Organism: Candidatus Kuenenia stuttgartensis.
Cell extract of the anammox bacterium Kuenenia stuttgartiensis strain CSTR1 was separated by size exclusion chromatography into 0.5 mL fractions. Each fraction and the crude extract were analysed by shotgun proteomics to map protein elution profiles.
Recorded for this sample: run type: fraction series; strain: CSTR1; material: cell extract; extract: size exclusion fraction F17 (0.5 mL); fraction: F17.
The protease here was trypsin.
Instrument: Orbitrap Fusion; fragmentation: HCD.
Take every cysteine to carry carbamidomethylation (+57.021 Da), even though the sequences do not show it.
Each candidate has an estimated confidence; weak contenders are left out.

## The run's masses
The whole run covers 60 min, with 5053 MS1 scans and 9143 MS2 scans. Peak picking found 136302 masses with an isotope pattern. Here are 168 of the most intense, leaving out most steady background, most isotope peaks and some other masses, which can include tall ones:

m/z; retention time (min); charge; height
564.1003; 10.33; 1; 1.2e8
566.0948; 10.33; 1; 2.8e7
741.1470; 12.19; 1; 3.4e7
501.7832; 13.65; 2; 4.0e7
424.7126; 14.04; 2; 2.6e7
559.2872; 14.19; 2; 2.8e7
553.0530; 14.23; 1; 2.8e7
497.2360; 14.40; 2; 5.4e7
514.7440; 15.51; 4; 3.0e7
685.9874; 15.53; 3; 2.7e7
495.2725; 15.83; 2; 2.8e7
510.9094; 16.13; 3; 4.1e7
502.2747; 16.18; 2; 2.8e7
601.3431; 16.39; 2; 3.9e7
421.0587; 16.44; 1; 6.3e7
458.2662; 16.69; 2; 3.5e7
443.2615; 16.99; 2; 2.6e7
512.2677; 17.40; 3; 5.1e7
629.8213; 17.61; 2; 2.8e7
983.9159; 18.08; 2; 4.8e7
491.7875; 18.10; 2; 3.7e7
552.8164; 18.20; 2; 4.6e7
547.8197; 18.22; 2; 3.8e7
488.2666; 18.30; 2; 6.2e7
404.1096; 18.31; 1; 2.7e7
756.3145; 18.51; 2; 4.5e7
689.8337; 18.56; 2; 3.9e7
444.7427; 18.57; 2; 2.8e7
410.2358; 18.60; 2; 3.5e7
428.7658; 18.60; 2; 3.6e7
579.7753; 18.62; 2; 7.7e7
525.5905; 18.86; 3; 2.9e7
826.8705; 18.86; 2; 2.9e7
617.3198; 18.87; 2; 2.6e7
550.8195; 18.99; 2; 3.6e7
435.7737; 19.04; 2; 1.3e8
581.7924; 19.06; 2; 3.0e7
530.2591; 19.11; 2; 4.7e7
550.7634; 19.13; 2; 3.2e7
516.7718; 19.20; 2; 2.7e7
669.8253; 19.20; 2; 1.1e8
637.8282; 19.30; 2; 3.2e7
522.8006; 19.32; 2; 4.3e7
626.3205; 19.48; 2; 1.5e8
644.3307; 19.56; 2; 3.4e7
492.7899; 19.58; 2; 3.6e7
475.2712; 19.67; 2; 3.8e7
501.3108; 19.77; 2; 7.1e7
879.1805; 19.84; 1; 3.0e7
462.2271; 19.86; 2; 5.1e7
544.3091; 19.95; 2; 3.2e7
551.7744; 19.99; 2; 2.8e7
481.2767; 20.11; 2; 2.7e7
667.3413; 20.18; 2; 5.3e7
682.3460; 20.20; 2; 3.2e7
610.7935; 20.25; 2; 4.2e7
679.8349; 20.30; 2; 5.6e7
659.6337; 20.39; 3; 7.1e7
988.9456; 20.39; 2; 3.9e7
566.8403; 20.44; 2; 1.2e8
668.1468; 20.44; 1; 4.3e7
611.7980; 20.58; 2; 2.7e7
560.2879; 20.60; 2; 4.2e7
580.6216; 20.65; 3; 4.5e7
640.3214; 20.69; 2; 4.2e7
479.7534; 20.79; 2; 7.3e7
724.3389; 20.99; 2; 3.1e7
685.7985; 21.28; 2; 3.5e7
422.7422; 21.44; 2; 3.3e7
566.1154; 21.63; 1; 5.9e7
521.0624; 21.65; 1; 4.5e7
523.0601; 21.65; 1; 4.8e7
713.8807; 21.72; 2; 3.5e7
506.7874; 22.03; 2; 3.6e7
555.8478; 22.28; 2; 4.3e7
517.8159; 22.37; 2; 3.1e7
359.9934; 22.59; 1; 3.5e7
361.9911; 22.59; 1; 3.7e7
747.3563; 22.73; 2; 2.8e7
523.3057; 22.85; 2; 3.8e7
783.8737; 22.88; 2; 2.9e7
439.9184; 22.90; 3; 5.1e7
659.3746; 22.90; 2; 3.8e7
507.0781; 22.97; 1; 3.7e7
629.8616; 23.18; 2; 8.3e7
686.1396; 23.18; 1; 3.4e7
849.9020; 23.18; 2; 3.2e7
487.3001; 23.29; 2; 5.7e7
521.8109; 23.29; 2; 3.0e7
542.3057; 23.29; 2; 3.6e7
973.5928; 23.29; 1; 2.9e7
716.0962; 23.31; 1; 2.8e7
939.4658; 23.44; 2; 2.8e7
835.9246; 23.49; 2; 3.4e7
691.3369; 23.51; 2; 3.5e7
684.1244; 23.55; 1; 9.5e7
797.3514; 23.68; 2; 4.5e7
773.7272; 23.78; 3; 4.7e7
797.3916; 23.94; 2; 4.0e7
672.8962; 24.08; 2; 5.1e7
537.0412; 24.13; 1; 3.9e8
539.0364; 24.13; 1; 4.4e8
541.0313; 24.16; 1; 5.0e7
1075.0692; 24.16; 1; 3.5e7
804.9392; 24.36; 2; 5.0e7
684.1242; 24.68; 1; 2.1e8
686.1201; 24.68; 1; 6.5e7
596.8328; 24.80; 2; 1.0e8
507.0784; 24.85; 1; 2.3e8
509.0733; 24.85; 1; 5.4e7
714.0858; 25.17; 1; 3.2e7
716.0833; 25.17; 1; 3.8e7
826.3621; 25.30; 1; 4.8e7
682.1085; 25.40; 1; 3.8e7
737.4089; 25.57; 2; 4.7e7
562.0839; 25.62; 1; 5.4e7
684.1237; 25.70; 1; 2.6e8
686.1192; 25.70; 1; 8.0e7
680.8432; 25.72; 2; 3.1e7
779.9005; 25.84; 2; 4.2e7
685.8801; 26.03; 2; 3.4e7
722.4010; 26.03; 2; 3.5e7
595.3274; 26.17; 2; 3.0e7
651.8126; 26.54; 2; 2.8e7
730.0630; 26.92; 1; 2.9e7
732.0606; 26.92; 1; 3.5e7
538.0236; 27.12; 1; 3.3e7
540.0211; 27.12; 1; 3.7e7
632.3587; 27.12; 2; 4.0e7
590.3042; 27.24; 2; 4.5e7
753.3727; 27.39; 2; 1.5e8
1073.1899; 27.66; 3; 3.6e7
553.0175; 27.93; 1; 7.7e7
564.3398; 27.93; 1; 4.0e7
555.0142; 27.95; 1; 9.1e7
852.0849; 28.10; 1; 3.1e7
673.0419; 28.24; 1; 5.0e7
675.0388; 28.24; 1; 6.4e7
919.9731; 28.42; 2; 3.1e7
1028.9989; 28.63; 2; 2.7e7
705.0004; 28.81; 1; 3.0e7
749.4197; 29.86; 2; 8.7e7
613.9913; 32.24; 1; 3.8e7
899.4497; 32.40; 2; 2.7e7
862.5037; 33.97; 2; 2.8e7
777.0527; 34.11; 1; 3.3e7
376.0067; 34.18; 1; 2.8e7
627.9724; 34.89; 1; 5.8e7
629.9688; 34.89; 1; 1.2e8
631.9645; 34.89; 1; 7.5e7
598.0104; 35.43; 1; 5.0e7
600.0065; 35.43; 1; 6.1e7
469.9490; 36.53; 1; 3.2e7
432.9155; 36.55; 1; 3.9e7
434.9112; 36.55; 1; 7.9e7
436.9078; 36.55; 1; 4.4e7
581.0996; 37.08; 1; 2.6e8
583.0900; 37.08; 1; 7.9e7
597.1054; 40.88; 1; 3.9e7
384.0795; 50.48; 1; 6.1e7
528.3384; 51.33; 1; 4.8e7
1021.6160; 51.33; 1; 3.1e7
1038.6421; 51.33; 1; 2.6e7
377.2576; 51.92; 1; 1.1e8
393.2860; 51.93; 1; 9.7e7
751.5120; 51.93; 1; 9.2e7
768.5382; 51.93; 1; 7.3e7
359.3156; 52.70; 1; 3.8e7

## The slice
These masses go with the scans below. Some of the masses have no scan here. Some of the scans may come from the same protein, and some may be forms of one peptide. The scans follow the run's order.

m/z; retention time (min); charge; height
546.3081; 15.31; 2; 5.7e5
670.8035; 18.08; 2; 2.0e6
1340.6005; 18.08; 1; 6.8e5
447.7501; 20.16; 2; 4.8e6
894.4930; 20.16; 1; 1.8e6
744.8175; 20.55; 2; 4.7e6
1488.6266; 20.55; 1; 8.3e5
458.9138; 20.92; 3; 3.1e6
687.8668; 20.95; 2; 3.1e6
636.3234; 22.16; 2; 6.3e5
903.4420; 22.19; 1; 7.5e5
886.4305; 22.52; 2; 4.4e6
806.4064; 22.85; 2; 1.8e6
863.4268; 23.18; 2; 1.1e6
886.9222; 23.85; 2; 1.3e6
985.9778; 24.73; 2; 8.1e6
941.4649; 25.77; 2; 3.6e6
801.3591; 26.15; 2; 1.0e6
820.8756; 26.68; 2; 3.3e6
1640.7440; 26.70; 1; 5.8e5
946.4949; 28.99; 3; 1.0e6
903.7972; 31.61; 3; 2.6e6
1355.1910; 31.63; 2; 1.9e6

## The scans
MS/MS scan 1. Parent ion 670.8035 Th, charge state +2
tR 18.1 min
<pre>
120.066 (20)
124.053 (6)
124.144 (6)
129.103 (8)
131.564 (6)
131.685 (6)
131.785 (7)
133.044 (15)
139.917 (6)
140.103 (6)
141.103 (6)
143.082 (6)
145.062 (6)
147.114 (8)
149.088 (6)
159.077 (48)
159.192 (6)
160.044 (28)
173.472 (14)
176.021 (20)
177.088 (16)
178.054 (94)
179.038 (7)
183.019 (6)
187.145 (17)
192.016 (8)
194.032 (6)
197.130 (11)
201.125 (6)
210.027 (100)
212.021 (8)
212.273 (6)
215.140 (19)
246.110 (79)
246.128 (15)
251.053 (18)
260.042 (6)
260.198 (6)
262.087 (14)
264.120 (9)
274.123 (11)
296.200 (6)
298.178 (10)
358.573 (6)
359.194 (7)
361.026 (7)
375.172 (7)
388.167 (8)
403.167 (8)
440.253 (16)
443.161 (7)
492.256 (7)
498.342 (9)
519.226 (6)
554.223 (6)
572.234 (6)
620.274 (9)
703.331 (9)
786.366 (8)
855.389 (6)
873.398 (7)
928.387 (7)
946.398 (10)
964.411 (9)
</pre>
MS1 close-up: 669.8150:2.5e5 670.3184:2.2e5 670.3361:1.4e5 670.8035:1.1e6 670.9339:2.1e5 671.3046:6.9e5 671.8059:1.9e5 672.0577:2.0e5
Assignments: y1 120.07 | imm. C(cam) 133.04 | y2-H2O 159.08 | y2 177.09 | a2 187.15 | b2-H2O 197.13 | b2 215.14 | y3-H2O 246.11 | y3 264.12 | b3-H2O 298.18 | y4-H2O 359.19 | internal TCI 375.17 | y5-H2O 519.23 | y6-H2O 620.27 | b7 703.33 | b8-H2O 786.37 | b9-H2O 946.40 | b9 964.41
Peptide candidates: {"ITTSNGETCISGT": 0.99}
Source protein: D-3-phosphoglycerate dehydrogenase (serA, Q1PZY1, Kuenenia stuttgartiensis)

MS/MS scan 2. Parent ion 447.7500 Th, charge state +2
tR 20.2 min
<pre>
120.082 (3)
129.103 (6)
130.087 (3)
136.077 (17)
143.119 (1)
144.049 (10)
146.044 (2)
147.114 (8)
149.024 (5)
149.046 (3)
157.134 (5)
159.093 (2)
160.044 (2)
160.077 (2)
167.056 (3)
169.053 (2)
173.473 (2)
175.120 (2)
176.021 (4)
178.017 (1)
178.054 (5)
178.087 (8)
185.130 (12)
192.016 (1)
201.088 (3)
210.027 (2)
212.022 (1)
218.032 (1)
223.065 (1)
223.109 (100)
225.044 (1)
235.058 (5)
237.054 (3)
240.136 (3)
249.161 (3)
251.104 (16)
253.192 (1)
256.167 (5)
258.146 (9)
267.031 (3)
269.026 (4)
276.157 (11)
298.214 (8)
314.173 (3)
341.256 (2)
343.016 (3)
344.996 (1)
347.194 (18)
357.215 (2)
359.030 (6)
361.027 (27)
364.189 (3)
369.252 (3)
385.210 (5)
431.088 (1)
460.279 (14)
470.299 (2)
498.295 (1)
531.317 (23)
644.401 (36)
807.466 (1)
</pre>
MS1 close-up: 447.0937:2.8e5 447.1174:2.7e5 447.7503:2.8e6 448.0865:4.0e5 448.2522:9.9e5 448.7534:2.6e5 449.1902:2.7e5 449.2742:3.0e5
Assignments: y1-H2O 129.10 | y1-NH3 130.09 | imm. Y 136.08 | y1 147.11 | internal LA-CO 157.13 | internal LA 185.13 | internal AE 201.09 | a2 223.11 | b2 251.10 | internal ALA 256.17 | y2-H2O 258.15 | y2 276.16 | internal LAL 298.21 | internal LAE 314.17 | y3 347.19 | b3 364.19 | internal LALA 369.25 | internal ALAE 385.21 | y4 460.28 | y5 531.32 | y6 644.40 | y7 807.47
Peptide candidates: {"SYLALAEK": 0.99}
Source protein: D-3-phosphoglycerate dehydrogenase (serA, Q1PZY1, Kuenenia stuttgartiensis)

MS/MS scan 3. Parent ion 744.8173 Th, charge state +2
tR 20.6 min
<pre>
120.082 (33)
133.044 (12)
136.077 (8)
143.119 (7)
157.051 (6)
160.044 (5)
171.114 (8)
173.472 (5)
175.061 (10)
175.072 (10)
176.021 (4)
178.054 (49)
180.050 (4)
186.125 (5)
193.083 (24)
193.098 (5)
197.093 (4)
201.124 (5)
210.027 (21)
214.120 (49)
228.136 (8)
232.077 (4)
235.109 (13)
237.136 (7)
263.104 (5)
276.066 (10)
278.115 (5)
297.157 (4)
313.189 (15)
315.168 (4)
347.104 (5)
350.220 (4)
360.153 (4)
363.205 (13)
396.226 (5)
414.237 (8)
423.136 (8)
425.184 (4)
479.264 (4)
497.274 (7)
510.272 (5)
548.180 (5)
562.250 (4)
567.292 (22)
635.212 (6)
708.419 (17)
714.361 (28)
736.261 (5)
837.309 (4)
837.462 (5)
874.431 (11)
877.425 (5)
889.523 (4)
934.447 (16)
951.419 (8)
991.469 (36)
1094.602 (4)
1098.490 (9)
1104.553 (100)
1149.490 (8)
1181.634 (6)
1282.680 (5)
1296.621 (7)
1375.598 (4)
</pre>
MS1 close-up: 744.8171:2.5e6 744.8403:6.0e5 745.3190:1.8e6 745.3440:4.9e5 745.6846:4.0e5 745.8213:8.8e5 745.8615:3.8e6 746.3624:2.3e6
Assignments: imm. F 120.08 | imm. C(cam) 133.04 | y2-H2O 175.07 | a2 186.13 | y2 193.08 | b2-NH3 197.09 | b2 214.12 | internal NVT-H2O 297.16 | b3 313.19 | internal NVT 315.17 | internal ACD 347.10 | internal SSNA 360.15 | b4-H2O 396.23 | b4 414.24 | internal CDF 423.14 | b5-H2O 497.27 | b9 874.43 | b11 1149.49
Peptide candidates: {"VNVTTSSNACDFSS": 0.90}
Source protein: D-3-phosphoglycerate dehydrogenase (serA, Q1PZY1, Kuenenia stuttgartiensis)

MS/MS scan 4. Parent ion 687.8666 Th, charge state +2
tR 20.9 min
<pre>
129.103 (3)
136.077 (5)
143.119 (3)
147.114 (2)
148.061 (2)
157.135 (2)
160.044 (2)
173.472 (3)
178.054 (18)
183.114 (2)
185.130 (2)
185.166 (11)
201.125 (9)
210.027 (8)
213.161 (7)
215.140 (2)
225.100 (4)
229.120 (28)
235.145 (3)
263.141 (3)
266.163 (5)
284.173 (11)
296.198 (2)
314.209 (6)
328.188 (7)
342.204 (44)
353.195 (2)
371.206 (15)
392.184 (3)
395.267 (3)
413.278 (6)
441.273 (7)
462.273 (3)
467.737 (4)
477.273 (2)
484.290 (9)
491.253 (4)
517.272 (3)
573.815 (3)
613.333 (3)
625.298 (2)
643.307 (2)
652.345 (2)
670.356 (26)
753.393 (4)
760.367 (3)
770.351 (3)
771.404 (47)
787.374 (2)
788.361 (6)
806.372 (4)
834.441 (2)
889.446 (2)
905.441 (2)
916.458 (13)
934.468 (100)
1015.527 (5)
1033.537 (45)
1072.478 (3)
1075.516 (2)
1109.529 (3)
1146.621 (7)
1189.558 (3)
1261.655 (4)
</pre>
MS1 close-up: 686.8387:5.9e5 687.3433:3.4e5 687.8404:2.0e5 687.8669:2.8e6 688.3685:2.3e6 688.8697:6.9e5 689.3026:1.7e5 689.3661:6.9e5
Assignments: y1-H2O 129.10 | imm. Y 136.08 | y1 147.11 | internal IV-CO 185.17 | a2 201.13 | internal IV 213.16 | internal SH 225.10 | b2 229.12 | internal VY-CO 235.15 | internal VY 263.14 | y2-H2O 266.16 | y2 284.17 | a3 314.21 | internal DIV 328.19 | b3 342.20 | y3-H2O 353.20 | y3 371.21 | a4 413.28 | b4 441.27 | y8 2+ 467.74 | internal IVYT 477.27 | y4 484.29 | internal DIVY 491.25 | y9 2+ 517.27 | y10 2+ 573.82 | y5 613.33 | y6-H2O 652.35 | y6 670.36 | y7-H2O 753.39 | y7 771.40 | y8-H2O 916.46 | y8 934.47 | y9-H2O 1015.53 | y9 1033.54 | y10 1146.62 | y11 1261.66
Peptide candidates: {"LDIVYTGEISHK": 0.99}
Source protein: D-3-phosphoglycerate dehydrogenase (serA, Q1PZY1, Kuenenia stuttgartiensis)

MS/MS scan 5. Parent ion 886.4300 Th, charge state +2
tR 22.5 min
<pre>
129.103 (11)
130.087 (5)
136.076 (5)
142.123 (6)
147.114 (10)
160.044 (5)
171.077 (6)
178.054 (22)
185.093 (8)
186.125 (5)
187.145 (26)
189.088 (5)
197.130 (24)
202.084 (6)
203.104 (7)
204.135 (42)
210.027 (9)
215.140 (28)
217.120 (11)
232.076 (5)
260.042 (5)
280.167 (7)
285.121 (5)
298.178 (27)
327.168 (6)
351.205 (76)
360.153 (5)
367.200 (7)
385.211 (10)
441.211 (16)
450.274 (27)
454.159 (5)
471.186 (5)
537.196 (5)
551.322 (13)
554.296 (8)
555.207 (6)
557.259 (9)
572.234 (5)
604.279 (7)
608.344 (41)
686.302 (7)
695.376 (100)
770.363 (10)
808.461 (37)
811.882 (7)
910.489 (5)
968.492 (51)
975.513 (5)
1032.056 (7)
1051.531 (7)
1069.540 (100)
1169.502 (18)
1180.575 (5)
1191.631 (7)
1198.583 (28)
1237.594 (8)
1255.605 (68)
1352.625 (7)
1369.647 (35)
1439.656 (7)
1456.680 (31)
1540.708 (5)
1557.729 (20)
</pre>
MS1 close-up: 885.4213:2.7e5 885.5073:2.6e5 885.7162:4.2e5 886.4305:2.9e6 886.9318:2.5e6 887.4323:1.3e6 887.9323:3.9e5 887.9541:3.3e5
Against scan 1, the neutral mass is about 431.25 Da heavier. The peaks in common include that scan's b2. Moved by the same mass: that scan's y1 to 551.32 (y5 here), y2 to 608.34 (y6 here), y3 to 695.38 (y7 here).
Assignments: y1-H2O 129.10 | y1-NH3 130.09 | y1 147.11 | internal TS-H2O 171.08 | internal TT-H2O 185.09 | y2-H2O 186.13 | a2 187.15 | internal TS 189.09 | b2-H2O 197.13 | internal SN 202.08 | internal TT 203.10 | y2 204.14 | b2 215.14 | b3-H2O 298.18 | y3 351.21 | internal TSNG 360.15 | b4-H2O 385.21 | y4 450.27 | y5 551.32 | b6-NH3 557.26 | y6 608.34 | b7-NH3 686.30 | y7 695.38 | y15-H2O 2+ 770.36 | y8 808.46 | y9 968.49 | y10-H2O 1051.53 | y10 1069.54 | y11-H2O 1180.58 | y11 1198.58 | y12-H2O 1237.59 | y12 1255.61 | y13-NH3 1352.63 | y13 1369.65 | y14-NH3 1439.66 | y14 1456.68 | y15-NH3 1540.71 | y15 1557.73
Peptide candidates: {"ITTSNGETCISGTVFGK": 0.99}
Source protein: D-3-phosphoglycerate dehydrogenase (serA, Q1PZY1, Kuenenia stuttgartiensis)

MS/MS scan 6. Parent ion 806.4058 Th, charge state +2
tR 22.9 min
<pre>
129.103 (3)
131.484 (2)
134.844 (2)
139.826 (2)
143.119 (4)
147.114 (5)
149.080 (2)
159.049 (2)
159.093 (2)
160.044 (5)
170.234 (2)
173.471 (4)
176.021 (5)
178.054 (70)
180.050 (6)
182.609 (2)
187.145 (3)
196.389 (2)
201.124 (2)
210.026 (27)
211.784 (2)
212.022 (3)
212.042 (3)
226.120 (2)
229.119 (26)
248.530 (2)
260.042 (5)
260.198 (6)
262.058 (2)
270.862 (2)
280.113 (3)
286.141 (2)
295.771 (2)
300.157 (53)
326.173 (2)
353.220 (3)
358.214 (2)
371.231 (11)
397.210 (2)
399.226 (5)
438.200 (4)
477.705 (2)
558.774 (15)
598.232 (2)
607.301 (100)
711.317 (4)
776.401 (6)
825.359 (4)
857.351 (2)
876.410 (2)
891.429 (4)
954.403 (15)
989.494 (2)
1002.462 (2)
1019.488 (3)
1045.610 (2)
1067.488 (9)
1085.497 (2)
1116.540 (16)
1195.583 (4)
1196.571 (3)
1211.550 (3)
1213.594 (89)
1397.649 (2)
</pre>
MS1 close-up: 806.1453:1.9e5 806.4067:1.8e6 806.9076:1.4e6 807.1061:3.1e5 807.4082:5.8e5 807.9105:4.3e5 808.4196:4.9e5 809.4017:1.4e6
Assignments: y1-H2O 129.10 | y1 147.11 | a2 201.12 | internal PQ 226.12 | b2 229.12 | y2 260.20 | internal DAV 286.14 | b3 300.16 | y3-H2O 371.23 | b4 399.23 | internal PPQD 438.20 | y9 2+ 558.77 | internal PPQDC 598.23 | y10 2+ 607.30 | internal PPQDCL 711.32 | y6 776.40 | y7 891.43 | y8-NH3 1002.46 | y8 1019.49 | y9 1116.54 | y10-H2O 1195.58 | y10-NH3 1196.57 | y10 1213.59
Peptide candidates: {"IDAVPPQDCLNEIK": 0.99}
Source protein: D-3-phosphoglycerate dehydrogenase (serA, Q1PZY1, Kuenenia stuttgartiensis)

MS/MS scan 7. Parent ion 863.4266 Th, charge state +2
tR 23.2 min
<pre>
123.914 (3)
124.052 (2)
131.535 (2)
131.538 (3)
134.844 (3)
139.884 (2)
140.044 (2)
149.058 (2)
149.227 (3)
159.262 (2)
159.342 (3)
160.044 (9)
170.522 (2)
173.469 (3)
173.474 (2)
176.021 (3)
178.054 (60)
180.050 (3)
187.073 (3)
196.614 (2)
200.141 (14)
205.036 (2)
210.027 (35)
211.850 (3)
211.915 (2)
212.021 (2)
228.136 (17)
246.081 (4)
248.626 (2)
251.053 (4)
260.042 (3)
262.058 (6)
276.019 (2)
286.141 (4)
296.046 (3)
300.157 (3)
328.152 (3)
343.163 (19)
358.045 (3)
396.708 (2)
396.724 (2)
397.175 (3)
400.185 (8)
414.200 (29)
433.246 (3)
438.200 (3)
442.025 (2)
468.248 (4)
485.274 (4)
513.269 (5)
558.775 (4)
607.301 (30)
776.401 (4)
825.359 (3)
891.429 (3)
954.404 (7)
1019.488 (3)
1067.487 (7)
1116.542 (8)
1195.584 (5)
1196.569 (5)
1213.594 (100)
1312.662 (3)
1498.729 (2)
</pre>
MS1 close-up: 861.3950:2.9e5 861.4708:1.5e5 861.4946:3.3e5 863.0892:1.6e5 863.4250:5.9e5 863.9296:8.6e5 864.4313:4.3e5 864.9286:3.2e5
Relative to scan 6, the neutral mass is about 114.04 Da heavier. The peaks in common include that scan's y6, y7, y8, y9, y9 2+, y10 and y10 2+. Shifted by that mass: that scan's b2 to 343.16 (b3 here), b3 to 414.20 (b4 here), b4 to 513.27 (b5 here).
Assignments: internal DA 187.07 | a2 200.14 | b2 228.14 | internal DAV 286.14 | internal IDA 300.16 | b3 343.16 | b4-NH3 397.18 | b4 414.20 | internal PPQD 438.20 | y4-H2O 485.27 | b5 513.27 | y9 2+ 558.78 | y10 2+ 607.30 | y6 776.40 | y7 891.43 | y8 1019.49 | y9 1116.54 | y10-H2O 1195.58 | y10-NH3 1196.57 | y10 1213.59 | y11 1312.66 | y13 1498.73
Peptide candidates: {"NIDAVPPQDCLNEIK": 0.99}
Source protein: D-3-phosphoglycerate dehydrogenase (serA, Q1PZY1, Kuenenia stuttgartiensis)

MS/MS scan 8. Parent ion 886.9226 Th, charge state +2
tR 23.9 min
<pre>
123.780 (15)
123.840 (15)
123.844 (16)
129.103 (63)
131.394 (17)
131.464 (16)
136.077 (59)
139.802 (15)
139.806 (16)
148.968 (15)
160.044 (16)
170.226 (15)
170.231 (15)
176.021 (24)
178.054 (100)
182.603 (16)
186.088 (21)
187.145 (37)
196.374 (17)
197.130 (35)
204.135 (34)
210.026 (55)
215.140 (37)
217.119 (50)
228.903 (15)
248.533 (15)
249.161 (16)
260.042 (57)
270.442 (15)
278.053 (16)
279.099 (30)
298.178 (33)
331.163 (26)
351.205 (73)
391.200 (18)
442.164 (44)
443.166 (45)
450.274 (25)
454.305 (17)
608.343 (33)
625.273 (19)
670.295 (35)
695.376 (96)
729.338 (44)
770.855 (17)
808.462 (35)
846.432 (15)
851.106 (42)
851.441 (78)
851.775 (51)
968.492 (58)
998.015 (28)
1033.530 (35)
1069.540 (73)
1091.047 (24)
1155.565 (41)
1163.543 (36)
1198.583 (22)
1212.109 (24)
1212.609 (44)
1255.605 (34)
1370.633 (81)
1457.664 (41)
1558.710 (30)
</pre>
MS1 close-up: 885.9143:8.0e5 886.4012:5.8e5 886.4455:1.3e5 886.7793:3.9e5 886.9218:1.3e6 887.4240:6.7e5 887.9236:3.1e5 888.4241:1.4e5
Compared with scan 5, the neutral mass is about 0.99 Da heavier. The peaks in common include scan 5's y4, y6, y7, y8, y9, y10, y11 and y12. Moved by the same mass: scan 5's y13 to 1370.63, y14 to 1457.66, y15 to 1558.71.
Assignments: y1-H2O 129.10 | a2 187.15 | b2-H2O 197.13 | y2 204.14 | b2 215.14 | b3-H2O 298.18 | y3 351.21 | y4 450.27 | y6 608.34 | y7 695.38 | y14 2+ 729.34 | y15-H2O 2+ 770.86 | y8 808.46 | y9 968.49 | y10 1069.54 | y11 1198.58 | y12 1255.61 | y13 1370.63 | y14 1457.66 | y15 1558.71
Peptide candidates: {"ITTSN(+0.98)GETCISGTVFGK": 0.99}
Source protein: D-3-phosphoglycerate dehydrogenase (serA, Q1PZY1, Kuenenia stuttgartiensis)

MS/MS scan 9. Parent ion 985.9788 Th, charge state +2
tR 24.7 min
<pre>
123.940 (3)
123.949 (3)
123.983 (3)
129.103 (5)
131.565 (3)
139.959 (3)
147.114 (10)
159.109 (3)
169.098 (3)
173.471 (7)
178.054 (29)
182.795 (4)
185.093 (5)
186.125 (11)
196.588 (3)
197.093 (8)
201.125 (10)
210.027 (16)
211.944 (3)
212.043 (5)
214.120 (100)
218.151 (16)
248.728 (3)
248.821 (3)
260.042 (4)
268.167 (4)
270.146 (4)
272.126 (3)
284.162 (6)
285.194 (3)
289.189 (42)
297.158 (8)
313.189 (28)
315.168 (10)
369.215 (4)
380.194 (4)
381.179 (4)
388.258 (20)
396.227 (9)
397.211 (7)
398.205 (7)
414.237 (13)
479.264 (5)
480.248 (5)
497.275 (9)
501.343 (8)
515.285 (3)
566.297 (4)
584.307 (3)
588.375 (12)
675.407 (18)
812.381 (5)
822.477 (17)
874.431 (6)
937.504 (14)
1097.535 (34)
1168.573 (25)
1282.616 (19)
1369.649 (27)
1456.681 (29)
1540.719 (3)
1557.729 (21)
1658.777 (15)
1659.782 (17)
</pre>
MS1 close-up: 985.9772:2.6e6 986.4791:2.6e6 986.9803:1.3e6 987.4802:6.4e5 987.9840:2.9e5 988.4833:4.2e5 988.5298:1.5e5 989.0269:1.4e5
Relative to scan 3, the neutral mass is about 482.32 Da heavier. Shared peaks include that scan's b2, b3, b4 and b9. Moved by the same mass: scan 3's y2 to 675.41 (y7 here).
Assignments: y1-H2O 129.10 | y1 147.11 | a2 186.13 | b2-NH3 197.09 | y2-NH3 201.13 | b2 214.12 | y2 218.15 | a3 285.19 | y3 289.19 | internal NVT-H2O 297.16 | b3 313.19 | internal NVT 315.17 | y4 388.26 | b4-H2O 396.23 | b4-NH3 397.21 | b4 414.24 | b5-H2O 497.28 | y5 501.34 | b5 515.29 | b6-H2O 584.31 | y6 588.38 | y7 675.41 | y8 822.48 | b9 874.43 | y9 937.50 | y10 1097.54 | y11 1168.57 | y12 1282.62 | y13 1369.65 | y14 1456.68 | y15 1557.73 | y16 1658.78 | y16 M+1 1659.78
Peptide candidates: {"VNVTTSSNACDFSSLVAAK": 0.99}
Source protein: D-3-phosphoglycerate dehydrogenase (serA, Q1PZY1, Kuenenia stuttgartiensis)

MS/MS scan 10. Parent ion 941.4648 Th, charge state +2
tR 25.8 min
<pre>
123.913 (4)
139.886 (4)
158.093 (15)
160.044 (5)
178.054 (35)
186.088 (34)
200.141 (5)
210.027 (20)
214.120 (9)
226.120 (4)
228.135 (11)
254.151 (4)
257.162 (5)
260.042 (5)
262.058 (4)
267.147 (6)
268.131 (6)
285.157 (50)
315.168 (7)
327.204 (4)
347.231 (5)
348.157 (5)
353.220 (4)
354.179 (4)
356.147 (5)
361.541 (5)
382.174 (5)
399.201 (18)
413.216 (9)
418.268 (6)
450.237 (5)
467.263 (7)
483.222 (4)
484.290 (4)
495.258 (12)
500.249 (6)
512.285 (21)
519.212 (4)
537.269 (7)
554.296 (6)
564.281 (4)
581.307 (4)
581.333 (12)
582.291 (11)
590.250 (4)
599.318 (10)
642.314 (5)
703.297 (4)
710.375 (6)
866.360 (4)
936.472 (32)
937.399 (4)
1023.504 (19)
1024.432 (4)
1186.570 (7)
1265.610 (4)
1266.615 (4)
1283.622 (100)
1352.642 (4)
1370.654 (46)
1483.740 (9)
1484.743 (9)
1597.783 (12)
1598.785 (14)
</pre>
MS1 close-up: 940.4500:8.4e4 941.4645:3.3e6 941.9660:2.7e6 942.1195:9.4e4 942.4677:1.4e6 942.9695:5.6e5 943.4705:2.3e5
Assignments: a2 158.09 | b2 186.09 | internal NL-CO 200.14 | internal VN 214.12 | internal NL 228.14 | a3 257.16 | b3-H2O 267.15 | b3-NH3 268.13 | b3 285.16 | internal NLS 315.17 | internal VNL 327.20 | y3 347.23 | internal SPY 348.16 | internal PEE 356.15 | b4-NH3 382.17 | b4 399.20 | y4 418.27 | a5 484.29 | b5-NH3 495.26 | b5 512.29 | internal PEEY 519.21 | b6-H2O 581.31 | y5 581.33 | b6-NH3 582.29 | internal PEEYA 590.25 | b6 599.32 | y11 2+ 642.31 | internal PYSPEE 703.30 | y6 710.38 | y8 936.47 | y9 1023.50 | y10 1186.57 | y11-H2O 1265.61 | y11-H2O M+1 1266.62 | y11 1283.62 | y12-H2O 1352.64 | y12 1370.65 | y13 1483.74 | y13 M+1 1484.74 | y14 1597.78 | y14 M+1 1598.79
Peptide candidates: {"NAVNLSPYSPEEYASLK": 0.99}
Source protein: D-3-phosphoglycerate dehydrogenase (serA, Q1PZY1, Kuenenia stuttgartiensis)

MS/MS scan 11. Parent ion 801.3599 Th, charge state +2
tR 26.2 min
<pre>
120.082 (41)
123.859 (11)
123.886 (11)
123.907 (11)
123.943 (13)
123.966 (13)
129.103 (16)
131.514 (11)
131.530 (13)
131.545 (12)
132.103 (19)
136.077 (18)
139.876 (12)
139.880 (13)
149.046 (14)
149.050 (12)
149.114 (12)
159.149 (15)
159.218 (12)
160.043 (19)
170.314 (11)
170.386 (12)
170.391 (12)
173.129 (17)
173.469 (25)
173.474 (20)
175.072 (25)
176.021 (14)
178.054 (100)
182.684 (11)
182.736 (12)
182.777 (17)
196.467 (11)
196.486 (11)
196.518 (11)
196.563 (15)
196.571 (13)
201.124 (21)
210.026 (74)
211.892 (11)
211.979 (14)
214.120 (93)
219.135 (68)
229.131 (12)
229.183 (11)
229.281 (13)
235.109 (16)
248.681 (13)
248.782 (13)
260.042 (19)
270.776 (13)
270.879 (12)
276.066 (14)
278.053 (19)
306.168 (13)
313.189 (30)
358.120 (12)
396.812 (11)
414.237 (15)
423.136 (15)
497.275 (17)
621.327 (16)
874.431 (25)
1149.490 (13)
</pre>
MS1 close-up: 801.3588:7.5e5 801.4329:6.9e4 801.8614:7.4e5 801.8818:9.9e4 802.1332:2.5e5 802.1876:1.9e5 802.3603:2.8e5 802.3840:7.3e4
Compared with scan 3, this peptide measures about 113.09 Da heavier. The peaks in common include that scan's b2, b3, b4, b9 and b11. Shifted by that mass: scan 3's y2 to 306.17 (y3 here).
Assignments: imm. F 120.08 | y1 132.10 | y2-H2O 201.12 | b2 214.12 | y2 219.14 | y3 306.17 | b3 313.19 | b4 414.24 | internal CDF 423.14 | b5-H2O 497.28 | b9 874.43 | b11 1149.49
Peptide candidates: {"VNVTTSSNACDFSSL": 0.99}
Source protein: D-3-phosphoglycerate dehydrogenase (serA, Q1PZY1, Kuenenia stuttgartiensis)

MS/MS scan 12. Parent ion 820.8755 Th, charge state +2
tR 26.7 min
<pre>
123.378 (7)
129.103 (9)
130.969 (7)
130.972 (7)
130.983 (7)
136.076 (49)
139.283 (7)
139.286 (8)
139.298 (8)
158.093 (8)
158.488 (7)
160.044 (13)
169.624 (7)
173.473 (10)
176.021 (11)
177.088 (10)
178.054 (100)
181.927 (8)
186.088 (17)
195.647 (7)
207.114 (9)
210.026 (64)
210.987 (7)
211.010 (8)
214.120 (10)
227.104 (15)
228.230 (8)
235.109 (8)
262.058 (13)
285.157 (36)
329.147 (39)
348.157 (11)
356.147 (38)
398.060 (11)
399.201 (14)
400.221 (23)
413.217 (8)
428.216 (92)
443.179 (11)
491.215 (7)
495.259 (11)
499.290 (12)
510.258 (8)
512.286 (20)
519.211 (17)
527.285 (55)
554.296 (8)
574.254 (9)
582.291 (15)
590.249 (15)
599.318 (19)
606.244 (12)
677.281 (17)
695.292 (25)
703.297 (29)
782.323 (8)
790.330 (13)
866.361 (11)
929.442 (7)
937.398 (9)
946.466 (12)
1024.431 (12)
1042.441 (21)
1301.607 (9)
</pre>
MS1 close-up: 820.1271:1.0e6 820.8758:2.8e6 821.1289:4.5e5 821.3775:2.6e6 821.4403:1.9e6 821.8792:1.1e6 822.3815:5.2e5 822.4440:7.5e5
Against scan 10, the neutral mass is about 241.18 Da lighter. The peaks in common include that scan's b2, b3, b4, b5 and b6. Moved by the same mass: scan 10's y4 to 177.09 (y2 here), y8 to 695.29 (y6 here), y9 to 782.32 (y7 here), y11 to 1042.44 (y9 here).
Assignments: imm. Y 136.08 | a2 158.09 | y2 177.09 | b2 186.09 | b3 285.16 | internal SPY 348.16 | internal PEE 356.15 | b4 399.20 | internal SPEE 443.18 | b5-NH3 495.26 | b5 512.29 | internal PEEY 519.21 | internal PYSPE 574.25 | b6-NH3 582.29 | internal PEEYA 590.25 | b6 599.32 | y6-H2O 677.28 | y6 695.29 | internal PYSPEE 703.30 | y7 782.32 | b9-NH3 929.44 | b9 946.47 | y9-H2O 1024.43 | y9 1042.44 | b12 1301.61
Peptide candidates: {"NAVNLSPYSPEEYAS": 0.99}
Source protein: D-3-phosphoglycerate dehydrogenase (serA, Q1PZY1, Kuenenia stuttgartiensis)

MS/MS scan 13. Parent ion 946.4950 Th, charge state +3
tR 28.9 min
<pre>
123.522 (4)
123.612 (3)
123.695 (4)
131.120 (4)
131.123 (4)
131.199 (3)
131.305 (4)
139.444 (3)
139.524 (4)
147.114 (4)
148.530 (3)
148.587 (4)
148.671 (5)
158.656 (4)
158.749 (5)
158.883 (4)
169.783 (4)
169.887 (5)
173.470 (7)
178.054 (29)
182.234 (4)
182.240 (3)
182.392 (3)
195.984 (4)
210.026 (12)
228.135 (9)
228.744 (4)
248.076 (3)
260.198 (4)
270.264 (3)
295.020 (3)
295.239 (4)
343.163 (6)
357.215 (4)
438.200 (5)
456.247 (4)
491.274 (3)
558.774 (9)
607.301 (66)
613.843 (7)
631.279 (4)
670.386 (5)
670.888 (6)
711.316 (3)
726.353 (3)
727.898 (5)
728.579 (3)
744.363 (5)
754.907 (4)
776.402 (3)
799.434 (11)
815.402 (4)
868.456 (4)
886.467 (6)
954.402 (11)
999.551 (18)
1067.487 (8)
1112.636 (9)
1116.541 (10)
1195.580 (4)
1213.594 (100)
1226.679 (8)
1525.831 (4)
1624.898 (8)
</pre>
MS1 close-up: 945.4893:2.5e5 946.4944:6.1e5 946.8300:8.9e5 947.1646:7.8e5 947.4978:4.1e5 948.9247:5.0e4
Relative to scan 7, the neutral mass is about 1111.62 Da heavier. Shared peaks include that scan's y6, y9, y9 2+, y10 and y10 2+. Moved by the same mass: that scan's b4 to 1525.83 (b15 here), b5 to 1624.90 (b16 here).
Assignments: y1 147.11 | internal LN 228.14 | y2 260.20 | internal NID 343.16 | b3 357.22 | internal PPQD 438.20 | internal LNID 456.25 | b10-H2O 2+ 491.27 | y9 2+ 558.77 | y10 2+ 607.30 | b12 2+ 613.84 | b13 2+ 670.39 | b13 2+ M+1 670.89 | internal PPQDCL 711.32 | b14 2+ 727.90 | b15-NH3 2+ 754.91 | y6 776.40 | b8 799.43 | b9-H2O 868.46 | b9 886.47 | b10 999.55 | b11 1112.64 | y9 1116.54 | y10-H2O 1195.58 | y10 1213.59 | b12 1226.68 | b15 1525.83 | b16 1624.90
Peptide candidates: {"KEVGGNTISILNIDAVPPQDCLNEIK": 0.99}
Source protein: D-3-phosphoglycerate dehydrogenase (serA, Q1PZY1, Kuenenia stuttgartiensis)

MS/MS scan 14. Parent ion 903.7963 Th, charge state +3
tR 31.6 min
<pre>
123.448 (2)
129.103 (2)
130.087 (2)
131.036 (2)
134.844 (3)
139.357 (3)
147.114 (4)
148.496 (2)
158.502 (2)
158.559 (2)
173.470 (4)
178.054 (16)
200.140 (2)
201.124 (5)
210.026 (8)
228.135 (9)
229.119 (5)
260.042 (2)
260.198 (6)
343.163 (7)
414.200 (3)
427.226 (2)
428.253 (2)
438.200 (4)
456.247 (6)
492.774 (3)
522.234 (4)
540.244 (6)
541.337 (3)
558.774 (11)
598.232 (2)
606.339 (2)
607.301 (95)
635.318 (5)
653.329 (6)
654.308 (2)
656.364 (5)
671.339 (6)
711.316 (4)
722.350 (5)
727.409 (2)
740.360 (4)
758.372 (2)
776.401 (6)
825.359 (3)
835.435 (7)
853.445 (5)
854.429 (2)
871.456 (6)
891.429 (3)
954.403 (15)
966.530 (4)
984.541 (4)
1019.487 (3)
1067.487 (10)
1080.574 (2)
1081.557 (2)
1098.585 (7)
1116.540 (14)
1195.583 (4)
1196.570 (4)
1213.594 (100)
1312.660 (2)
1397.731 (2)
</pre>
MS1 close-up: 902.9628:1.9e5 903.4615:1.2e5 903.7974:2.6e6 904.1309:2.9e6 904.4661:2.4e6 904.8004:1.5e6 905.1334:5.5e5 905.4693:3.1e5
Against scan 13, this peptide measures about 128.10 Da lighter. The peaks in common include scan 13's y1, y2, y6, y9, y9 2+, y10 and y10 2+. Shifted by that mass: scan 13's b3 to 229.12 (b2 here), b8 to 671.34 (b7 here), b9 to 758.37 (b8 here), b10 to 871.46 (b9 here), b11 to 984.54 (b10 here).
Assignments: y1-H2O 129.10 | y1-NH3 130.09 | y1 147.11 | internal LN-CO 200.14 | a2 201.12 | internal LN 228.14 | b2 229.12 | y2 260.20 | b4 343.16 | internal NIDA 414.20 | internal SILN 428.25 | internal PPQD 438.20 | internal LNID 456.25 | b6-H2O 540.24 | y9 2+ 558.77 | internal PPQDC 598.23 | y10 2+ 607.30 | b7-H2O 653.33 | b7-NH3 654.31 | b7 671.34 | internal PPQDCL 711.32 | b8-H2O 740.36 | b8 758.37 | y6 776.40 | b9-H2O 853.45 | b9-NH3 854.43 | b9 871.46 | y7 891.43 | b10-H2O 966.53 | b10 984.54 | y8 1019.49 | b11-H2O 1080.57 | b11-NH3 1081.56 | b11 1098.59 | y9 1116.54 | y10-H2O 1195.58 | y10-NH3 1196.57 | y10 1213.59 | y11 1312.66 | b14 1397.73
Peptide candidates: {"EVGGNTISILNIDAVPPQDCLNEIK": 0.99}
Source protein: D-3-phosphoglycerate dehydrogenase (serA, Q1PZY1, Kuenenia stuttgartiensis)

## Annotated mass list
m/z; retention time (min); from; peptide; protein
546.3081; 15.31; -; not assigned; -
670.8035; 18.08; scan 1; ITTSNGETCISGT; serA
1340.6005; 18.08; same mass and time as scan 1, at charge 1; ITTSNGETCISGT; serA
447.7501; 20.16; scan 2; SYLALAEK; serA
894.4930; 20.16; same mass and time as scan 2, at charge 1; SYLALAEK; serA
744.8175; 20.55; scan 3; VNVTTSSNACDFSS; serA
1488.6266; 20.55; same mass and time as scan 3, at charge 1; VNVTTSSNACDFSS; serA
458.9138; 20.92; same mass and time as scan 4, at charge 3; LDIVYTGEISHK; serA
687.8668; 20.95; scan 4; LDIVYTGEISHK; serA
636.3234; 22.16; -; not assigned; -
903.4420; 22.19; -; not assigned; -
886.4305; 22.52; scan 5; ITTSNGETCISGTVFGK; serA
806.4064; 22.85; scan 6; IDAVPPQDCLNEIK; serA
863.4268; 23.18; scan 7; NIDAVPPQDCLNEIK; serA
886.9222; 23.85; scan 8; ITTSN(+0.98)GETCISGTVFGK; serA
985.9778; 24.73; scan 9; VNVTTSSNACDFSSLVAAK; serA
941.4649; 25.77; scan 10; NAVNLSPYSPEEYASLK; serA
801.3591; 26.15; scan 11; VNVTTSSNACDFSSL; serA
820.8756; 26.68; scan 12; NAVNLSPYSPEEYAS; serA
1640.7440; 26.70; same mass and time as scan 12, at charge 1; NAVNLSPYSPEEYAS; serA
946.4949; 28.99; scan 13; KEVGGNTISILNIDAVPPQDCLNEIK; serA
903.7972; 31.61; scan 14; EVGGNTISILNIDAVPPQDCLNEIK; serA
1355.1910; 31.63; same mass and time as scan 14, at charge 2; EVGGNTISILNIDAVPPQDCLNEIK; serA

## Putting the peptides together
- Scans 1, 2, 3, 4, 5, 6, 7, 8, 9, 10, 11, 12, 13 and 14: 13 peptides of D-3-phosphoglycerate dehydrogenase (serA, Q1PZY1, Kuenenia stuttgartiensis). These scans cover residues 318-342, 358-369, 407-442 and 497-522 of its 535 residues.